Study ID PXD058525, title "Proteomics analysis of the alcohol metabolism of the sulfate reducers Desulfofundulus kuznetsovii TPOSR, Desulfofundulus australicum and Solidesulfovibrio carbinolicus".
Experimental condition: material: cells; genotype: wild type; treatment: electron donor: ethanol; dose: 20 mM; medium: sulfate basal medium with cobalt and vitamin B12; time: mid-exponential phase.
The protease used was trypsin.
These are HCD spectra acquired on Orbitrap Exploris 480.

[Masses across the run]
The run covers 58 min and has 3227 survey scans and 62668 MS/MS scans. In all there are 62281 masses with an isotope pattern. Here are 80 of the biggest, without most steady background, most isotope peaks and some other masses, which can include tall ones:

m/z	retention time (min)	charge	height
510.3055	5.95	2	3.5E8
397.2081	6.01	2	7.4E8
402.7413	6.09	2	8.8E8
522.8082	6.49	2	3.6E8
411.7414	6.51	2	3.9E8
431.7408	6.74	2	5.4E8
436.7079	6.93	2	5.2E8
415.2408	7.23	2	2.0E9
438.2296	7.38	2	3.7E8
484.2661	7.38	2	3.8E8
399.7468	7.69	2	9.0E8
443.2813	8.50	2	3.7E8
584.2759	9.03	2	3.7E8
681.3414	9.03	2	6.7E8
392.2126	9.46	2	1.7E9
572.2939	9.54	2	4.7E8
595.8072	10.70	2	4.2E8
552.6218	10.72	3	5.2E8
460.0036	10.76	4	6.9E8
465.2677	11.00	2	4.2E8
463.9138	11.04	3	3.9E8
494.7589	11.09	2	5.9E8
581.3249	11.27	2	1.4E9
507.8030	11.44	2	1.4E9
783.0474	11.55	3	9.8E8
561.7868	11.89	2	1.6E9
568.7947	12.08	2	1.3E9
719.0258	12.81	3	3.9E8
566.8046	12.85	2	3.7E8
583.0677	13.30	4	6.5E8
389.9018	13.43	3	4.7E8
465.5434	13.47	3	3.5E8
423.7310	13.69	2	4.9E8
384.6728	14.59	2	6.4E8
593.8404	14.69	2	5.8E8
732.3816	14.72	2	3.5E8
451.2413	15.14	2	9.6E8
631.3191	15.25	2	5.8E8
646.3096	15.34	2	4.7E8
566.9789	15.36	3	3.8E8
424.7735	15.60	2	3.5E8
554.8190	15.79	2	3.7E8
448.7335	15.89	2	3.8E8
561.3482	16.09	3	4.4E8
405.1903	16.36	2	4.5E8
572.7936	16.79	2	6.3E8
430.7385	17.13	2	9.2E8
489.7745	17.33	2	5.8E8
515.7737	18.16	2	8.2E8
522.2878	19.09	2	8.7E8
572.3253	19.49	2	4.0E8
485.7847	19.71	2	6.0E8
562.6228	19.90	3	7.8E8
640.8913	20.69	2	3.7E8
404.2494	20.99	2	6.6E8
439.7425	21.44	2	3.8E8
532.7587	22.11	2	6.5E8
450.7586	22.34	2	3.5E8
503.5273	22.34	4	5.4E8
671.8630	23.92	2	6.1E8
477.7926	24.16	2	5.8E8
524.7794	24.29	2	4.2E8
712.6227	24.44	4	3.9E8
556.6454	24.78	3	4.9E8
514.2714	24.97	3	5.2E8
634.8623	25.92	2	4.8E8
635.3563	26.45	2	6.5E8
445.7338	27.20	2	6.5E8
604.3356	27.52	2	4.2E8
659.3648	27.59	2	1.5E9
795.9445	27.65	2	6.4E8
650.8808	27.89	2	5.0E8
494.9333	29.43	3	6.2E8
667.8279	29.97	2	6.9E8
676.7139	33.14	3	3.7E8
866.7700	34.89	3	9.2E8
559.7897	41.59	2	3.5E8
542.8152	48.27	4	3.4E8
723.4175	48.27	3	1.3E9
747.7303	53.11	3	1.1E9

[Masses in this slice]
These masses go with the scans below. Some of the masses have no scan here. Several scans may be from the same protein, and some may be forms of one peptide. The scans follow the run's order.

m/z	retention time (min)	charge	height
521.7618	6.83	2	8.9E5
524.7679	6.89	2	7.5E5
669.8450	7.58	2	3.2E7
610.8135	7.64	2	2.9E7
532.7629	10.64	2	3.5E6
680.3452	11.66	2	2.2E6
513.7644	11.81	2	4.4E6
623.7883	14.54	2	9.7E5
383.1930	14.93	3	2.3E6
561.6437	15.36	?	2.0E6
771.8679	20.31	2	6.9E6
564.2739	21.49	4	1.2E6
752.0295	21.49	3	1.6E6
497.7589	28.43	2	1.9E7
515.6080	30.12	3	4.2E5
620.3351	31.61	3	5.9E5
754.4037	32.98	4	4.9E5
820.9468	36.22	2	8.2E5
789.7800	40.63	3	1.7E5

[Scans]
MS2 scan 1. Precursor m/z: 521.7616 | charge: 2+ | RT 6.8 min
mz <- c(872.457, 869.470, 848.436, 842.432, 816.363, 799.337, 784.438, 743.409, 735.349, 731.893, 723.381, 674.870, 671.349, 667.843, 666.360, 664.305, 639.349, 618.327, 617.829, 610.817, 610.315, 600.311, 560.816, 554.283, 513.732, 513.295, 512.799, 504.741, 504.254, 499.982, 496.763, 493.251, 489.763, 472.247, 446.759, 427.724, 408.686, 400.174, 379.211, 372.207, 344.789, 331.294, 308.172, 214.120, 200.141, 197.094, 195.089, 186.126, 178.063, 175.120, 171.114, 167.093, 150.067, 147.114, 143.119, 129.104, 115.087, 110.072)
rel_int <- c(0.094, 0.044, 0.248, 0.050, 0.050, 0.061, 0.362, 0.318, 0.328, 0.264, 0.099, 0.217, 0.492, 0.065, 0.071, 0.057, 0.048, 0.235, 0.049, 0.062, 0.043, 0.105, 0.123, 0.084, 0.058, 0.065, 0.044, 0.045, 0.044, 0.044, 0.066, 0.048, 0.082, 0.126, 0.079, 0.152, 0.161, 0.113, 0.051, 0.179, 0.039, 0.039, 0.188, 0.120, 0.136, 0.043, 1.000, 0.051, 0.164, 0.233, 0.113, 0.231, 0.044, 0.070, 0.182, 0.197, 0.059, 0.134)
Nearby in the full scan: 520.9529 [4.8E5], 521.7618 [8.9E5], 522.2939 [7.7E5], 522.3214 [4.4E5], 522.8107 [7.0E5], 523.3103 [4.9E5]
Interpretation: GHIAM[+15.9949]DNIR (near certain)
Protein: Protein TolQ (C3Y92_14125, A0A4P6HNF4, Solidesulfovibrio carbinolicus)
What each peak is: 195.09 b2 | 671.35 y6-CH4SO | 784.44 y7-CH4SO | 735.35 y6 | 848.44 y7 | 175.12 y1 | 167.09 a2 | 308.17 b3 | 110.07 imm. H | 600.31 y5-CH4SO | 489.76 parent-CH4SO 2+ | 379.21 b4 | 493.25 y8 2+

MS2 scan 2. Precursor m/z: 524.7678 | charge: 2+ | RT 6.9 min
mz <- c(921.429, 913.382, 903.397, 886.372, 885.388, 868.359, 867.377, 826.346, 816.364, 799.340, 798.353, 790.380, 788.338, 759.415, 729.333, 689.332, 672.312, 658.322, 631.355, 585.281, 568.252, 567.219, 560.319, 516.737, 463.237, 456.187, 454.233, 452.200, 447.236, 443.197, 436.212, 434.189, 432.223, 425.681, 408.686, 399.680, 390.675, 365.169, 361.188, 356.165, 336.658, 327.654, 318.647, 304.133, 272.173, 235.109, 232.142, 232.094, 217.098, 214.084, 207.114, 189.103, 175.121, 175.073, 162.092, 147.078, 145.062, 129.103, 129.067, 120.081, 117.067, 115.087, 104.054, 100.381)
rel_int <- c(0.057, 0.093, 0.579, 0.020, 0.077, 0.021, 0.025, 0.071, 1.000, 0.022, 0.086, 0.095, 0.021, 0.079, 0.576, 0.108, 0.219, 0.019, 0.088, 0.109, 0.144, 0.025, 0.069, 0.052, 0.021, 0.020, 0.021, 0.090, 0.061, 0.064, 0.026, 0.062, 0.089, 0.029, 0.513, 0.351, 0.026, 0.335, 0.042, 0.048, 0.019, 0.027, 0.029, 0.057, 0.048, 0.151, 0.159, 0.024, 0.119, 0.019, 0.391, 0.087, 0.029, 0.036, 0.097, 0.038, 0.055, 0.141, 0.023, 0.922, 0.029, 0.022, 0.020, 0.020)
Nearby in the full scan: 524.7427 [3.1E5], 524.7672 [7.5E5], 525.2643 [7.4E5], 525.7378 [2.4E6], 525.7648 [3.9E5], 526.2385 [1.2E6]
Interpretation: AAM[+15.9949]QALGQSR (very likely)
Protein: Protein TolQ (C3Y92_14125, A0A4P6HNF4, Solidesulfovibrio carbinolicus)
What each peak is: 585.28 b6-NH3 | 631.36 y6 | 759.42 y7 | 560.32 y5 | 447.24 y4 | 175.12 y1 | 115.09 a2 | 104.05 imm. M

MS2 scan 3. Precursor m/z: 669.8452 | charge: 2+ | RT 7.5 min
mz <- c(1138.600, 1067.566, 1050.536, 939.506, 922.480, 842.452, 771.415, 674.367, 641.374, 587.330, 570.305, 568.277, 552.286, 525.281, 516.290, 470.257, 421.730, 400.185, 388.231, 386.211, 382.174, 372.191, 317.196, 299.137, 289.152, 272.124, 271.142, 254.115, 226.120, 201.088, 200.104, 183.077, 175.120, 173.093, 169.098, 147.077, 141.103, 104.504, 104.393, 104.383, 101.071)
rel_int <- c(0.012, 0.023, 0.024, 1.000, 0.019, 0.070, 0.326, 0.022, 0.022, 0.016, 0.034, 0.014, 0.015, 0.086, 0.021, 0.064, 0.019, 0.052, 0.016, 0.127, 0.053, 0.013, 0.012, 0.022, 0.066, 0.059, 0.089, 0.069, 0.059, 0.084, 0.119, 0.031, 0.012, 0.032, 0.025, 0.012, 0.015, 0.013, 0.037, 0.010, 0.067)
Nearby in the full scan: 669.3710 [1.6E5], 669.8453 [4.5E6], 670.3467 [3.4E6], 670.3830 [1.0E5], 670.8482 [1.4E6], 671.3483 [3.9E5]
Interpretation: EAAQPAPSAQAAAR (near certain)
Protein: Protein TolQ (C3Y92_14125, A0A4P6HNF4, Solidesulfovibrio carbinolicus)
What each peak is: 939.51 y10 | 771.42 y8 | 386.21 y8 2+ | 200.10 internal-AQ | 271.14 internal-AAQ | 525.28 y11-H2O 2+ | 201.09 b2 | 842.45 y9 | 254.12 b3-H2O | 101.07 imm. Q | 470.26 y10 2+ | 272.12 b3 | 226.12 internal-QP | 382.17 b4-H2O | 400.19 b4 | 570.31 y6-NH3 | 173.09 a2 | 183.08 b2-H2O | 169.10 internal-PA | 1050.54 y11-NH3 | 1067.57 y11 | 674.37 y7 | 516.29 y5 | 421.73 y9 2+ | 922.48 y10-NH3 | 388.23 y4 | 587.33 y6 | 141.10 internal-PA-CO | 568.28 b6 | 372.19 a4 | 1138.60 y12 | 175.12 y1 | 317.20 y3

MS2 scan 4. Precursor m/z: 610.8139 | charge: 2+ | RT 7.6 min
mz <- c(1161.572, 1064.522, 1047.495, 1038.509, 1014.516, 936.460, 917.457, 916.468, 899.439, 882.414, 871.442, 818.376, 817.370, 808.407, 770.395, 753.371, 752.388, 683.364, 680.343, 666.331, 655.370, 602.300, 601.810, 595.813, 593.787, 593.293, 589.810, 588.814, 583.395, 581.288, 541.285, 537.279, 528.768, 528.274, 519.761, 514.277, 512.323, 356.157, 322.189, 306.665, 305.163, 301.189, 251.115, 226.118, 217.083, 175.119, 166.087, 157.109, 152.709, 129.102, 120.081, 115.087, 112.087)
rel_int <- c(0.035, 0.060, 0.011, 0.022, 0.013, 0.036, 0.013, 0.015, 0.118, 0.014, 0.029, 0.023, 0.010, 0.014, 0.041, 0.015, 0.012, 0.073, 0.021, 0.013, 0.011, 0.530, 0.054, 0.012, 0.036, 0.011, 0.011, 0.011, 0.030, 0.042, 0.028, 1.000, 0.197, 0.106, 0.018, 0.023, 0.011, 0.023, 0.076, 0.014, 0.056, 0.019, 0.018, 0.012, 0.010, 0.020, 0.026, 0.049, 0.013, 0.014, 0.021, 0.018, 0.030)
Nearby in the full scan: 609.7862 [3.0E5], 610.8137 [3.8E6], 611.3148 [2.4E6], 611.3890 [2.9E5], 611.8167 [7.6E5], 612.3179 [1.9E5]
Interpretation: RQQQAASERF (near certain)
Protein: Protein TolQ (C3Y92_14125, A0A4P6HNF4, Solidesulfovibrio carbinolicus)
What each peak is: 602.30 parent-NH3 2+ | 899.44 b8 | 528.27 b9 2+ | 322.19 y2 | 683.36 b6 | 1064.52 y9 | 305.16 y2-NH3 | 601.81 parent-H2O 2+ | 770.40 b7 | 936.46 y8 | 112.09 imm. R-NH3 | 871.44 a8 | 541.29 b4 | 166.09 y1 | 1038.51 b9-NH3 | 680.34 y6 | 120.08 imm. F | 519.76 b9-NH3 2+ | 753.37 b7-NH3 | 306.67 b5 2+ | 882.41 b8-NH3 | 808.41 y7 | 666.33 b6-NH3 | 752.39 b7-H2O | 1047.50 y9-NH3 | 655.37 a6 | 217.08 internal-SE

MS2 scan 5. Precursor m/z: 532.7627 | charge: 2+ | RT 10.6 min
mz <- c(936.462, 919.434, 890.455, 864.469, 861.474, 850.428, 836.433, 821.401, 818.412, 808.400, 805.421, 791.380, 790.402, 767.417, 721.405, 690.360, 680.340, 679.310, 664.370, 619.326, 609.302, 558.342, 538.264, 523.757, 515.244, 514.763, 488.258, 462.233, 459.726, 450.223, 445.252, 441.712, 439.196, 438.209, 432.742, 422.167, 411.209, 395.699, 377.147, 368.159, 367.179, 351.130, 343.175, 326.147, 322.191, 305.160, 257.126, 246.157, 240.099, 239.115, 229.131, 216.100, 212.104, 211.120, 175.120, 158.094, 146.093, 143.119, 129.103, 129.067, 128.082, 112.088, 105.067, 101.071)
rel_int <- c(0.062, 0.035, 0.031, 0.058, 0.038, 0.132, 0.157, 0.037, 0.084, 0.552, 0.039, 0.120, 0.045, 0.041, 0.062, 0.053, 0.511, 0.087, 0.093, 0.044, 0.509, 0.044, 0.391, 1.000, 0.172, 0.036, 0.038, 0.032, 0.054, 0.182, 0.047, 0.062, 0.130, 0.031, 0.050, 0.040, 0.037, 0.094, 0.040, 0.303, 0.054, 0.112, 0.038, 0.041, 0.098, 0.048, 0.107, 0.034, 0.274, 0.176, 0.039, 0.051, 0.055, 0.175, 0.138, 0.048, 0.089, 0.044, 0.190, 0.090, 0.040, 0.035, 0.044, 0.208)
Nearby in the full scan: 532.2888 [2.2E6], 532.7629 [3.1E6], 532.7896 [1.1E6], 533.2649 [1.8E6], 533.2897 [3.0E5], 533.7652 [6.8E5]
Compared with scan 4, the neutral mass is about 156.10 Da lighter. Shared peaks include scan 4's y2, y6, y7 and y8. Shifted by that mass, divided by the ion's charge: scan 4's b9 2+ to 450.22 (b8 2+ here).
Interpretation: QQQAASERF (near certain)
Protein: Protein TolQ (C3Y92_14125, A0A4P6HNF4, Solidesulfovibrio carbinolicus)
What each peak is: 523.76 parent-H2O 2+ | 808.40 y7 | 680.34 y6 | 609.30 y5 | 538.26 y4 | 368.16 b3-NH3 | 240.10 b2-NH3 | 101.07 a1 | 450.22 b8 2+ | 239.12 b2-H2O | 439.20 b4-NH3 | 791.38 y7-NH3 | 257.13 b2 | 322.19 y2 | 395.70 y7-H2O 2+ | 936.46 y8 | 441.71 b8-NH3 2+ | 367.18 b3-H2O | 459.73 y8-H2O 2+ | 305.16 y2-NH3 | 229.13 a2 | 112.09 imm. R-NH3 | 919.43 y8-NH3 | 438.21 b4-H2O
Another precursor seems to contribute: ARDYLAQAR/2 at m/z 532.29, with 175.12 y1 | 246.16 y2 | 343.18 b3 | 445.25 y4 | 558.34 y5 | 619.33 b5 | 690.36 b6 | 721.41 y6 | 836.43 y7

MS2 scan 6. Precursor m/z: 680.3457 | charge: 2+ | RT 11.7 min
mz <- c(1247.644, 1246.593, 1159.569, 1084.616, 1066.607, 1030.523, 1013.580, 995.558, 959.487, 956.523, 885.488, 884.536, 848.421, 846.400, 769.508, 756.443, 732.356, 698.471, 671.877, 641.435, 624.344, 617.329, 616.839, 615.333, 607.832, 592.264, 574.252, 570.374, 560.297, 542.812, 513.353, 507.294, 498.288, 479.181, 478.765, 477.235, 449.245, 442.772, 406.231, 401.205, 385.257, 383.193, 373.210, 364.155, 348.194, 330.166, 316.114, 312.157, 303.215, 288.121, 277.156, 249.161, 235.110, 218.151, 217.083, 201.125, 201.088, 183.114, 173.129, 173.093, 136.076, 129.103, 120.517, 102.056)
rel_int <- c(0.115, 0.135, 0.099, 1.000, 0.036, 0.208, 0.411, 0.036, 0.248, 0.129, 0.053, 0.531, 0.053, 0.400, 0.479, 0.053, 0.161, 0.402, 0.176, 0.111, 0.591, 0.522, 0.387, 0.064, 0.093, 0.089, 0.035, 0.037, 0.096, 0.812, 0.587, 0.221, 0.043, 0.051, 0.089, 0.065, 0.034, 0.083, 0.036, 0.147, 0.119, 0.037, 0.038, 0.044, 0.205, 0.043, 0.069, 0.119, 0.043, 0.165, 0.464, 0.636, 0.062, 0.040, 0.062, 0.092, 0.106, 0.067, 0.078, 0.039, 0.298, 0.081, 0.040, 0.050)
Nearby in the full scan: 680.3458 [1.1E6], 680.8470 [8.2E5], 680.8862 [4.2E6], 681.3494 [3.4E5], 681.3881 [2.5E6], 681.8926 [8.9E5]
Interpretation: ISEALNDPNSTAK (near certain)
Protein: Phosphohydrolase (C3Y92_01670, A0A4P6HHQ5, Solidesulfovibrio carbinolicus)
What each peak is: 617.33 y6 | 846.40 y8 | 959.49 y9 | 1030.52 y10 | 288.12 internal-SEA | 732.36 y7 | 401.21 b4 | 1246.59 y12 | 312.16 b3-H2O | 1159.57 y11 | 201.13 b2 | 129.10 y1-H2O | 173.13 a2 | 183.11 b2-H2O | 102.06 imm. E | 330.17 b3 | 218.15 y2 | 373.21 a4 | 383.19 b4-H2O | 406.23 y4

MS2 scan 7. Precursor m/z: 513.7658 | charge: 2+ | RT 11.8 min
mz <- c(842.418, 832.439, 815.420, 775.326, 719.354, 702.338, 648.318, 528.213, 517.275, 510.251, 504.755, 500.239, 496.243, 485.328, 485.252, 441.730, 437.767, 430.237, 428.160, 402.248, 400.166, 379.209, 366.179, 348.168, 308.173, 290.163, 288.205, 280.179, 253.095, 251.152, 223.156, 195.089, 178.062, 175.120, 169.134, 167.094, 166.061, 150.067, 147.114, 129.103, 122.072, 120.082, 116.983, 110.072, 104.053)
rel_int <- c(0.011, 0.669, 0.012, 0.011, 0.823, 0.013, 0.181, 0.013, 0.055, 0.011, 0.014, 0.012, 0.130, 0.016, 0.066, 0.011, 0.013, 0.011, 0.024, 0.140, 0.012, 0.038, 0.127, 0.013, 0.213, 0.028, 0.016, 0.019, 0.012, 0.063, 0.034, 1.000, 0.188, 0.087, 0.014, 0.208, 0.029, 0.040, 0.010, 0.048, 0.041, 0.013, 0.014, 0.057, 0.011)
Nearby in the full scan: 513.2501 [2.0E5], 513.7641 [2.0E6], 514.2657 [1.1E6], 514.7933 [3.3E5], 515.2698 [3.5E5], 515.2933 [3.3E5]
Against scan 1, the neutral mass is about 15.99 Da lighter. The peaks in common include scan 1's b2, b3, b4 and y1. Moved by the same mass, divided by the ion's charge: that scan's y6 to 719.35, y7 to 832.44, y8 2+ to 485.25.
Interpretation: GHIAMDNIR (near certain)
Protein: Protein TolQ (C3Y92_14125, A0A4P6HNF4, Solidesulfovibrio carbinolicus)
What each peak is: 195.09 b2 | 719.35 y6 | 832.44 y7 | 308.17 b3 | 167.09 a2 | 648.32 y5 | 402.25 y3 | 175.12 y1 | 485.25 y8 2+ | 251.15 internal-HI | 110.07 imm. H | 517.28 y4 | 379.21 b4 | 223.16 internal-HI-CO | 290.16 b3-H2O | 280.18 a3 | 288.21 y2 | 504.76 parent-H2O 2+ | 815.42 y7-NH3 | 510.25 b5 | 104.05 imm. M

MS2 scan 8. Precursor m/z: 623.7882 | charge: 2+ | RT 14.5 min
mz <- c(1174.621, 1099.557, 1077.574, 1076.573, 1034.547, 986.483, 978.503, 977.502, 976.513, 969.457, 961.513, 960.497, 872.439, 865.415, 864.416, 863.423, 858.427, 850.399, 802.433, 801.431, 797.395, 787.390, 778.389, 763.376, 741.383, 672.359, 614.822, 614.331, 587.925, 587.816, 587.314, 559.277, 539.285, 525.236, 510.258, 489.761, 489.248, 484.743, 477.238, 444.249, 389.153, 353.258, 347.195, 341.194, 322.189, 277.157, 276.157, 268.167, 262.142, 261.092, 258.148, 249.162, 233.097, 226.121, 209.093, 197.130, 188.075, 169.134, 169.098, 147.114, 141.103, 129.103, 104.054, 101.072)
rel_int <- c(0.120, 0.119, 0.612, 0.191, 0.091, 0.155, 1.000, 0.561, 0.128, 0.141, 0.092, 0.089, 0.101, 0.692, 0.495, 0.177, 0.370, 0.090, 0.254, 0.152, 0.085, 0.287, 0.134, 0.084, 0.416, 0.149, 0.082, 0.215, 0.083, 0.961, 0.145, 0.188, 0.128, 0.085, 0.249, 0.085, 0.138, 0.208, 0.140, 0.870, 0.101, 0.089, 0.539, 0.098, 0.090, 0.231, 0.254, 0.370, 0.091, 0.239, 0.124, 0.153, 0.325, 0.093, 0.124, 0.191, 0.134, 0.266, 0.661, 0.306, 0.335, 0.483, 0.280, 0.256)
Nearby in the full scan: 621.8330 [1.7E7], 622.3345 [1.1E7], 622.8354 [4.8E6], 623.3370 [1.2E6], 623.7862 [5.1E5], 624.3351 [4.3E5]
Interpretation: MEQADLDPAEK (near certain)
Protein: Protein TolQ (C3Y92_14125, A0A4P6HNF4, Solidesulfovibrio carbinolicus)
What each peak is: 444.25 y4 | 347.20 y3 | 129.10 y1-H2O | 858.43 y8 | 233.10 a2 | 147.11 y1 | 787.39 y7 | 104.05 imm. M | 101.07 imm. Q | 276.16 y2 | 261.09 b2 | 484.74 y9-H2O 2+ | 559.28 y5 | 986.48 y9 | 672.36 y6 | 969.46 y9-NH3 | 258.15 y2-H2O | 389.15 b3

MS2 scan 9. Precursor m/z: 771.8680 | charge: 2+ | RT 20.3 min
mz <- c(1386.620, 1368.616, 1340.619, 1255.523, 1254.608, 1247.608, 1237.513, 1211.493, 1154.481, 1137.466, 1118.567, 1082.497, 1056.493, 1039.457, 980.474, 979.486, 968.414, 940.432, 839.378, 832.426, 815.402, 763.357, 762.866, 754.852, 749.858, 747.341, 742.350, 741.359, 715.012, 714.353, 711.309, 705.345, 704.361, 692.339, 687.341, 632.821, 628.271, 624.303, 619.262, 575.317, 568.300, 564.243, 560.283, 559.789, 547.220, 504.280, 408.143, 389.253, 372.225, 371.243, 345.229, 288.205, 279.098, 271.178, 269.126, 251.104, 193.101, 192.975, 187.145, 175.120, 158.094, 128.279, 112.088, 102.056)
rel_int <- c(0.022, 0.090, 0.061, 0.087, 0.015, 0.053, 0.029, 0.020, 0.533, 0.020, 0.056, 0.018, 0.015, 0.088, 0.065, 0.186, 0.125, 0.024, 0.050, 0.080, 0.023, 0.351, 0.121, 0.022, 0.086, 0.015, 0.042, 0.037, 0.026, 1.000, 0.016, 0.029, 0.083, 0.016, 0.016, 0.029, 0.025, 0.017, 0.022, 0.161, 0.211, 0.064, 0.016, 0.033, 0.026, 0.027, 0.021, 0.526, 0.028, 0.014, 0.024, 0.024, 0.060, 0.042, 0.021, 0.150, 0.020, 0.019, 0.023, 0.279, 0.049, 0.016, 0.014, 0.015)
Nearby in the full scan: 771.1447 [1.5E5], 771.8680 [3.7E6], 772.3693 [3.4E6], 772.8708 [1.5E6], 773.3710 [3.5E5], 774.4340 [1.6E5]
Interpretation: DYERFQEADTLR (near certain)
Protein: Protein TolQ (C3Y92_14125, A0A4P6HNF4, Solidesulfovibrio carbinolicus)
What each peak is: 714.35 y11 2+ | 1154.48 b9 | 389.25 y3 | 763.36 parent-NH3 2+ | 175.12 y1 | 568.30 y9 2+ | 979.49 y8 | 575.32 y5 | 251.10 a2 | 968.41 b7 | 762.87 parent-H2O 2+ | 1368.62 b11 | 1039.46 b8 | 1255.52 b10 | 704.36 y6 | 832.43 y7 | 564.24 b4 | 1340.62 a11 | 279.10 b2 | 1118.57 y9-NH3 | 1247.61 y10-NH3 | 839.38 b6 | 158.09 y1-NH3 | 271.18 y2-NH3 | 559.79 y9-NH3 2+ | 1237.51 b10-H2O | 632.82 y10 2+ | 705.35 y11-H2O 2+ | 372.23 y3-NH3 | 504.28 y4 | 547.22 b4-NH3 | 628.27 b10 2+ | 288.21 y2 | 619.26 b10-H2O 2+ | 408.14 b3 | 624.30 y10-NH3 2+ | 687.34 y6-NH3 | 711.31 b5 | 102.06 imm. E | 371.24 y3-H2O | 112.09 imm. R-NH3

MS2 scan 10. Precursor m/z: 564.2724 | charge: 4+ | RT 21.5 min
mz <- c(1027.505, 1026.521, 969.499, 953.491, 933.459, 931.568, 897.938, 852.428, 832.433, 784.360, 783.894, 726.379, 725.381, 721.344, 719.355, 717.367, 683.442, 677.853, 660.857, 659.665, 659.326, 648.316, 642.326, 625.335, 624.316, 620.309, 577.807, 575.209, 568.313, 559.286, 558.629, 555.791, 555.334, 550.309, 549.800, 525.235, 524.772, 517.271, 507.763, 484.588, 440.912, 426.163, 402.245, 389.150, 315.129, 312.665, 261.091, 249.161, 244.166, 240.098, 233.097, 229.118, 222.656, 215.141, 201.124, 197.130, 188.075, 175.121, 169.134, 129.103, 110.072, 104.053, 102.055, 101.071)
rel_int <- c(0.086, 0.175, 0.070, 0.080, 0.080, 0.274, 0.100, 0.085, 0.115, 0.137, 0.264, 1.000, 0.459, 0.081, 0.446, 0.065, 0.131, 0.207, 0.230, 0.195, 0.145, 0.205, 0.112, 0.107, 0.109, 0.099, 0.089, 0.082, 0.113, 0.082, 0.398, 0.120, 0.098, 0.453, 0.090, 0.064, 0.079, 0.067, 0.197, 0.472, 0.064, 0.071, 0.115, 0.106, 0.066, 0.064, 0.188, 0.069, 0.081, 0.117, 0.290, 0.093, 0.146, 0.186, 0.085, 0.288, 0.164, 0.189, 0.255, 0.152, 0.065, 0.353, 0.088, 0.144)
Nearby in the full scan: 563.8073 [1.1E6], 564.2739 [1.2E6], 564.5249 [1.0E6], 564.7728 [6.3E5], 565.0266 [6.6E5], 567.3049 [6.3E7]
Compared with scan 7, the neutral mass is about 1227.54 Da heavier. Shared peaks include that scan's y1, y3, y4, y5, y6 and y7.
Interpretation: MEQADLDPAEKGHIAMDNIR (near certain)
Protein: Protein TolQ (C3Y92_14125, A0A4P6HNF4, Solidesulfovibrio carbinolicus)
What each peak is: 726.38 y13 2+ | 484.59 y13 3+ | 719.36 y6 | 104.05 imm. M | 233.10 a2 | 783.89 y14 2+ | 677.85 y12 2+ | 648.32 y5 | 175.12 y1 | 261.09 b2 | 1026.52 y9 | 101.07 imm. Q | 832.43 y7 | 402.25 y3 | 642.33 y11 2+ | 389.15 b3 | 897.94 y16 2+ | 229.12 internal-DL | 577.81 y10 2+ | 102.06 imm. E | 201.12 internal-DL-CO | 575.21 b5 | 933.46 y17 2+ | 969.50 y8 | 517.27 y4 | 315.13 internal-QAD | 110.07 imm. H | 717.37 y13-H2O 2+

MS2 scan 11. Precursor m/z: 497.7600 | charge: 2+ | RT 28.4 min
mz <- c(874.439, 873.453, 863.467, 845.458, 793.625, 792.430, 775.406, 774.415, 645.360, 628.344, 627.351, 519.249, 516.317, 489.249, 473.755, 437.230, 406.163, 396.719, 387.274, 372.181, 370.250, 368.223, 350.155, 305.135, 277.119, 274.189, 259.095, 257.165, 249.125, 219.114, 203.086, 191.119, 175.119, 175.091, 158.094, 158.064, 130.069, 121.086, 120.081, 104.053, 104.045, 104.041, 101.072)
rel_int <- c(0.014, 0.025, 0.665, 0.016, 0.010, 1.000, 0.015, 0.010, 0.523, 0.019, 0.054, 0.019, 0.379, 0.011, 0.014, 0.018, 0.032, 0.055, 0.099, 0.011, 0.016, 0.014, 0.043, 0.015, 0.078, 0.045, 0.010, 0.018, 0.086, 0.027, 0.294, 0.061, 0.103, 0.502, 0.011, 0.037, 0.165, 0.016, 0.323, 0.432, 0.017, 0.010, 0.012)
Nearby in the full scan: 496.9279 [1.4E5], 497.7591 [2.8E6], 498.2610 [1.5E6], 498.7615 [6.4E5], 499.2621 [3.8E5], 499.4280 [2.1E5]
Interpretation: MAFEELVR (near certain)
Protein: Protein TolQ (C3Y92_14125, A0A4P6HNF4, Solidesulfovibrio carbinolicus)
What each peak is: 792.43 y6 | 863.47 y7 | 645.36 y5 | 175.09 a2 | 104.05 imm. M | 516.32 y4 | 120.08 imm. F | 203.09 b2 | 175.12 y1 | 387.27 y3 | 249.13 internal-FE-CO | 277.12 internal-FE | 191.12 internal-AF-CO | 396.72 y6 2+ | 627.35 y5-H2O | 274.19 y2 | 350.16 b3 | 406.16 internal-FEE | 219.11 internal-AF | 519.25 internal-FEEL | 257.17 y2-NH3 | 370.25 y3-NH3 | 845.46 y7-H2O | 121.09 imm. F isotope | 775.41 y6-NH3 | 372.18 internal-EEL | 489.25 parent-NH3 2+ | 158.09 y1-NH3 | 259.10 internal-EE | 774.42 y6-H2O

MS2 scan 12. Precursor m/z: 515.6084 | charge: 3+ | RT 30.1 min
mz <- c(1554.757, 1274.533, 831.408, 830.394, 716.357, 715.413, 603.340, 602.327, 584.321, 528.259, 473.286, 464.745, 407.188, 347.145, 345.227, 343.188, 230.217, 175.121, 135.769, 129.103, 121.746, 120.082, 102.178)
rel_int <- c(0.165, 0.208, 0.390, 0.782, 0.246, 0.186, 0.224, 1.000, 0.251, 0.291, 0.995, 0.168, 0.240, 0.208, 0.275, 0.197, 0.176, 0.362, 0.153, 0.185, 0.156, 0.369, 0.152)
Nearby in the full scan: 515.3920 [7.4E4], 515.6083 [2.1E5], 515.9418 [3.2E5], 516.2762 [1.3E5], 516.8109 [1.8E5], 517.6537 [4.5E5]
Interpretation: WRFPENLEQAVR (near certain)
Protein: Phosphohydrolase (C3Y92_01670, A0A4P6HHQ5, Solidesulfovibrio carbinolicus)
What each peak is: 602.33 y5 | 473.29 y4 | 830.39 b6 | 120.08 imm. F | 175.12 y1 | 528.26 b8-NH3 2+ | 345.23 y3 | 584.32 y5-H2O | 716.36 b5 | 407.19 b6-NH3 2+ | 343.19 b2 | 715.41 y6

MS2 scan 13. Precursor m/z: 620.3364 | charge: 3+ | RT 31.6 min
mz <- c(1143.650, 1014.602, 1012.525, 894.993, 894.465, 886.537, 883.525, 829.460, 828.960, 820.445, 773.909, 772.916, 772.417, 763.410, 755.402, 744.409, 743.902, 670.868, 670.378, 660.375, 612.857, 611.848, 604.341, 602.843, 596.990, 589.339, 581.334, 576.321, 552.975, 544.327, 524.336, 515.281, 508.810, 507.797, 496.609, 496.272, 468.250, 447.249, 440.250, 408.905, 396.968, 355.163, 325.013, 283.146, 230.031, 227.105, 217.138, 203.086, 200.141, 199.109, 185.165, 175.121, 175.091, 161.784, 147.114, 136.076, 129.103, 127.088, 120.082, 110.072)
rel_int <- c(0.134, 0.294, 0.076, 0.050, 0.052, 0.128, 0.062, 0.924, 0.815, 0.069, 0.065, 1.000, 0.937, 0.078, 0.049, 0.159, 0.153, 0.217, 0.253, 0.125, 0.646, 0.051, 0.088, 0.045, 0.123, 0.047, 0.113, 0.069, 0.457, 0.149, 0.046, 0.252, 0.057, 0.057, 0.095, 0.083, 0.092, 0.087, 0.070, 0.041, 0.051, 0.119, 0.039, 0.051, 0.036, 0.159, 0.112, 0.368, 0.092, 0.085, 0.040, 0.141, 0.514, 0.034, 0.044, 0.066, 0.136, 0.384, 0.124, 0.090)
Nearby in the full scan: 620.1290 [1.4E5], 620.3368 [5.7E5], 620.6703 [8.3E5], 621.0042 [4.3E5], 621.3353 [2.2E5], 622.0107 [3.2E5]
Interpretation: AMLGFDHATLGGMLLRR (near certain)
Protein: Phosphohydrolase (C3Y92_01670, A0A4P6HHQ5, Solidesulfovibrio carbinolicus)
What each peak is: 772.92 y14 2+ isotope | 772.42 y14 2+ | 829.46 y15 2+ isotope | 828.96 y15 2+ | 612.86 y11 2+ | 175.09 a2 | 552.98 y15 3+ | 203.09 b2 | 670.38 y12 2+ | 515.28 y14 3+ | 744.41 y13 2+ isotope | 743.90 y13 2+ | 544.33 y10 2+ | 175.12 y1 | 120.08 imm. F | 110.07 imm. H | 604.34 y11-NH3 2+ | 763.41 y14-H2O 2+ | 820.45 y15-NH3 2+ | 508.81 y9 2+

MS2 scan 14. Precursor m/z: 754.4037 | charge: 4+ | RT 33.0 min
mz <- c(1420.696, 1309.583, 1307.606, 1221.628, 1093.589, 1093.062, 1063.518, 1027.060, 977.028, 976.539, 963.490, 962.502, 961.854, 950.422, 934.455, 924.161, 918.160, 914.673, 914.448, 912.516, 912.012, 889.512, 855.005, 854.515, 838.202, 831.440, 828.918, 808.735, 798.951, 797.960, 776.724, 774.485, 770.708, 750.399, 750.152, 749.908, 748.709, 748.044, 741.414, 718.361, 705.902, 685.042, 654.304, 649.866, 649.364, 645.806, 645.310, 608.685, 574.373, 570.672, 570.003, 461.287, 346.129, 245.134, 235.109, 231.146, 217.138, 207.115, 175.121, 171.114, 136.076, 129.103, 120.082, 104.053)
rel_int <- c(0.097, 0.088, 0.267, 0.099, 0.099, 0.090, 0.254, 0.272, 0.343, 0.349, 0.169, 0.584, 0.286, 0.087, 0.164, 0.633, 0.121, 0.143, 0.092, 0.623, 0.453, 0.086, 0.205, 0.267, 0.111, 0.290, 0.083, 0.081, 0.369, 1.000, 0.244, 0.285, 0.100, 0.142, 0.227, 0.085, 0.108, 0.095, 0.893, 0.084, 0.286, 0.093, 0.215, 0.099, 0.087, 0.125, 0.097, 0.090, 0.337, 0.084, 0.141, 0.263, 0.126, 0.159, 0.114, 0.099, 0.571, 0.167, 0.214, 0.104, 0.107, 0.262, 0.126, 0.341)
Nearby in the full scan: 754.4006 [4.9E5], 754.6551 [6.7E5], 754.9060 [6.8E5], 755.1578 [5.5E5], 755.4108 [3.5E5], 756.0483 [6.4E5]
Interpretation: none found

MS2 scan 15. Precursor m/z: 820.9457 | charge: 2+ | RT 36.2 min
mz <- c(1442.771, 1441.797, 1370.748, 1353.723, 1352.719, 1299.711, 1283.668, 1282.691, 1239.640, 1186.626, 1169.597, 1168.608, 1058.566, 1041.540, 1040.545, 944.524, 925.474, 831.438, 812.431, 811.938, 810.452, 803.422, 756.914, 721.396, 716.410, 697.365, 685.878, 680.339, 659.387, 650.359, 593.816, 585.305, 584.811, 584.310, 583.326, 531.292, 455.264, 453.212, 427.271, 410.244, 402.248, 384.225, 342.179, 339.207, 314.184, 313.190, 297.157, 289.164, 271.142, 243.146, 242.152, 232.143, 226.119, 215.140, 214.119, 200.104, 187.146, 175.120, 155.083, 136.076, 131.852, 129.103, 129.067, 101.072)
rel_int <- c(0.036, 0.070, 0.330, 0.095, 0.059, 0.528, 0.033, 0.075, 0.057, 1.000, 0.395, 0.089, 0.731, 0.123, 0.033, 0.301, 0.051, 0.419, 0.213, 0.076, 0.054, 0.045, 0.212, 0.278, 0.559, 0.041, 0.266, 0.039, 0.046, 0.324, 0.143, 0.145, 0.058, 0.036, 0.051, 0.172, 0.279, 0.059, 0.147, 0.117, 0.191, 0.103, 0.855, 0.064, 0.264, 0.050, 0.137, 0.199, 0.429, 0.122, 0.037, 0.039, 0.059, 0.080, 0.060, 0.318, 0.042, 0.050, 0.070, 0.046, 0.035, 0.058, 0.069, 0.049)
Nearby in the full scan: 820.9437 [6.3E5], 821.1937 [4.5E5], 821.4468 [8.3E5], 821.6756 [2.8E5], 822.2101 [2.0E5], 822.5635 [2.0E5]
Interpretation: no peptide assigned

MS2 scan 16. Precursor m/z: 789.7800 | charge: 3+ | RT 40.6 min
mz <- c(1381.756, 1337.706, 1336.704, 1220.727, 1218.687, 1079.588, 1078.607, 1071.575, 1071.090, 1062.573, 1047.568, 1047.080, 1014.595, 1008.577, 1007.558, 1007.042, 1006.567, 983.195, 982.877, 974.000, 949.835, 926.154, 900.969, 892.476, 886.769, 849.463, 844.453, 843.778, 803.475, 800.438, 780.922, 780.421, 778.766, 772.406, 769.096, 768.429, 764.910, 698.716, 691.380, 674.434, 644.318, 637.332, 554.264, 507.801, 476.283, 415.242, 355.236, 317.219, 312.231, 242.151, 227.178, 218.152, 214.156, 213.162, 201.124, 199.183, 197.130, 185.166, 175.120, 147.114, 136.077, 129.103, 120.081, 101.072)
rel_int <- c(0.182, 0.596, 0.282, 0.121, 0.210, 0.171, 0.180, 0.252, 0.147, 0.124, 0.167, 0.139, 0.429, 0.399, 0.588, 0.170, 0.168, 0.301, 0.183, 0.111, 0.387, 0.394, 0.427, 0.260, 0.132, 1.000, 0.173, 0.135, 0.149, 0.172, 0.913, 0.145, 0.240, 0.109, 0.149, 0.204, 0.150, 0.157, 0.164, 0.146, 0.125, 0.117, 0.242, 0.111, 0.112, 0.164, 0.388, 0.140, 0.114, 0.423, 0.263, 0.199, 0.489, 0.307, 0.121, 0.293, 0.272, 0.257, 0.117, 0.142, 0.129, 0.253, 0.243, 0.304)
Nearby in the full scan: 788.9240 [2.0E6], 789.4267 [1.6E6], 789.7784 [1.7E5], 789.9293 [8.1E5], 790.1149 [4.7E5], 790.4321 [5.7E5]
Interpretation: LLQLVNSAFYGFPVKVDTLSR (near certain)
Protein: Phosphohydrolase (C3Y92_01670, A0A4P6HHQ5, Solidesulfovibrio carbinolicus)
What each peak is: 1014.60 y9 | 900.97 y16 2+ | 355.24 b3 | 101.07 imm. Q | 199.18 a2 | 1336.70 b12-NH3 | 227.18 b2 | 120.08 imm. F | 1218.69 y11 | 1381.76 y12 | 800.44 y14 2+ | 1007.04 y18 2+ | 691.38 y12 2+ | 764.91 y13 2+ | 1071.09 y19 2+ | 136.08 imm. Y | 1062.57 y19-NH3 2+ | 175.12 y1 | 476.28 y4 | 507.80 y9 2+

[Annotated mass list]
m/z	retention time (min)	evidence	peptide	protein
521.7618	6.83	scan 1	GHIAM[+15.9949]DNIR	Protein TolQ (A0A4P6HNF4)
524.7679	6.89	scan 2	AAM[+15.9949]QALGQSR	Protein TolQ (A0A4P6HNF4)
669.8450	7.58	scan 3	EAAQPAPSAQAAAR	Protein TolQ (A0A4P6HNF4)
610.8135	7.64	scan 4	RQQQAASERF	Protein TolQ (A0A4P6HNF4)
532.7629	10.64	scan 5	QQQAASERF	Protein TolQ (A0A4P6HNF4)
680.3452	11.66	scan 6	ISEALNDPNSTAK	Phosphohydrolase (A0A4P6HHQ5)
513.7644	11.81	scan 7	GHIAMDNIR	Protein TolQ (A0A4P6HNF4)
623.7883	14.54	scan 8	MEQADLDPAEK	Protein TolQ (A0A4P6HNF4)
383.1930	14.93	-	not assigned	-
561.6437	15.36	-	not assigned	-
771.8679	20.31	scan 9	DYERFQEADTLR	Protein TolQ (A0A4P6HNF4)
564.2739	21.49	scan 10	MEQADLDPAEKGHIAMDNIR	Protein TolQ (A0A4P6HNF4)
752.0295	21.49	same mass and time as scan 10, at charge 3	MEQADLDPAEKGHIAMDNIR	Protein TolQ (A0A4P6HNF4)
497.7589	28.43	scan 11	MAFEELVR	Protein TolQ (A0A4P6HNF4)
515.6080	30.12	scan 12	WRFPENLEQAVR	Phosphohydrolase (A0A4P6HHQ5)
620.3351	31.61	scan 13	AMLGFDHATLGGMLLRR	Phosphohydrolase (A0A4P6HHQ5)
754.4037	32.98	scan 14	not assigned	-
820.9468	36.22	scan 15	not assigned	-
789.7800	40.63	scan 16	LLQLVNSAFYGFPVKVDTLSR	Phosphohydrolase (A0A4P6HHQ5)

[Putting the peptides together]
- Scans 1, 2, 3, 4, 5, 7, 8, 9, 10 and 11: 9 peptides of Protein TolQ (C3Y92_14125, A0A4P6HNF4, Solidesulfovibrio carbinolicus). These scans cover residues 56-77, 87-114 and 232-255 of its 255 residues.
- Scans 6, 12, 13 and 16: 4 peptides of Phosphohydrolase (C3Y92_01670, A0A4P6HHQ5, Solidesulfovibrio carbinolicus). These scans cover residues 176-188, 204-224 and 333-361 of its 439 residues.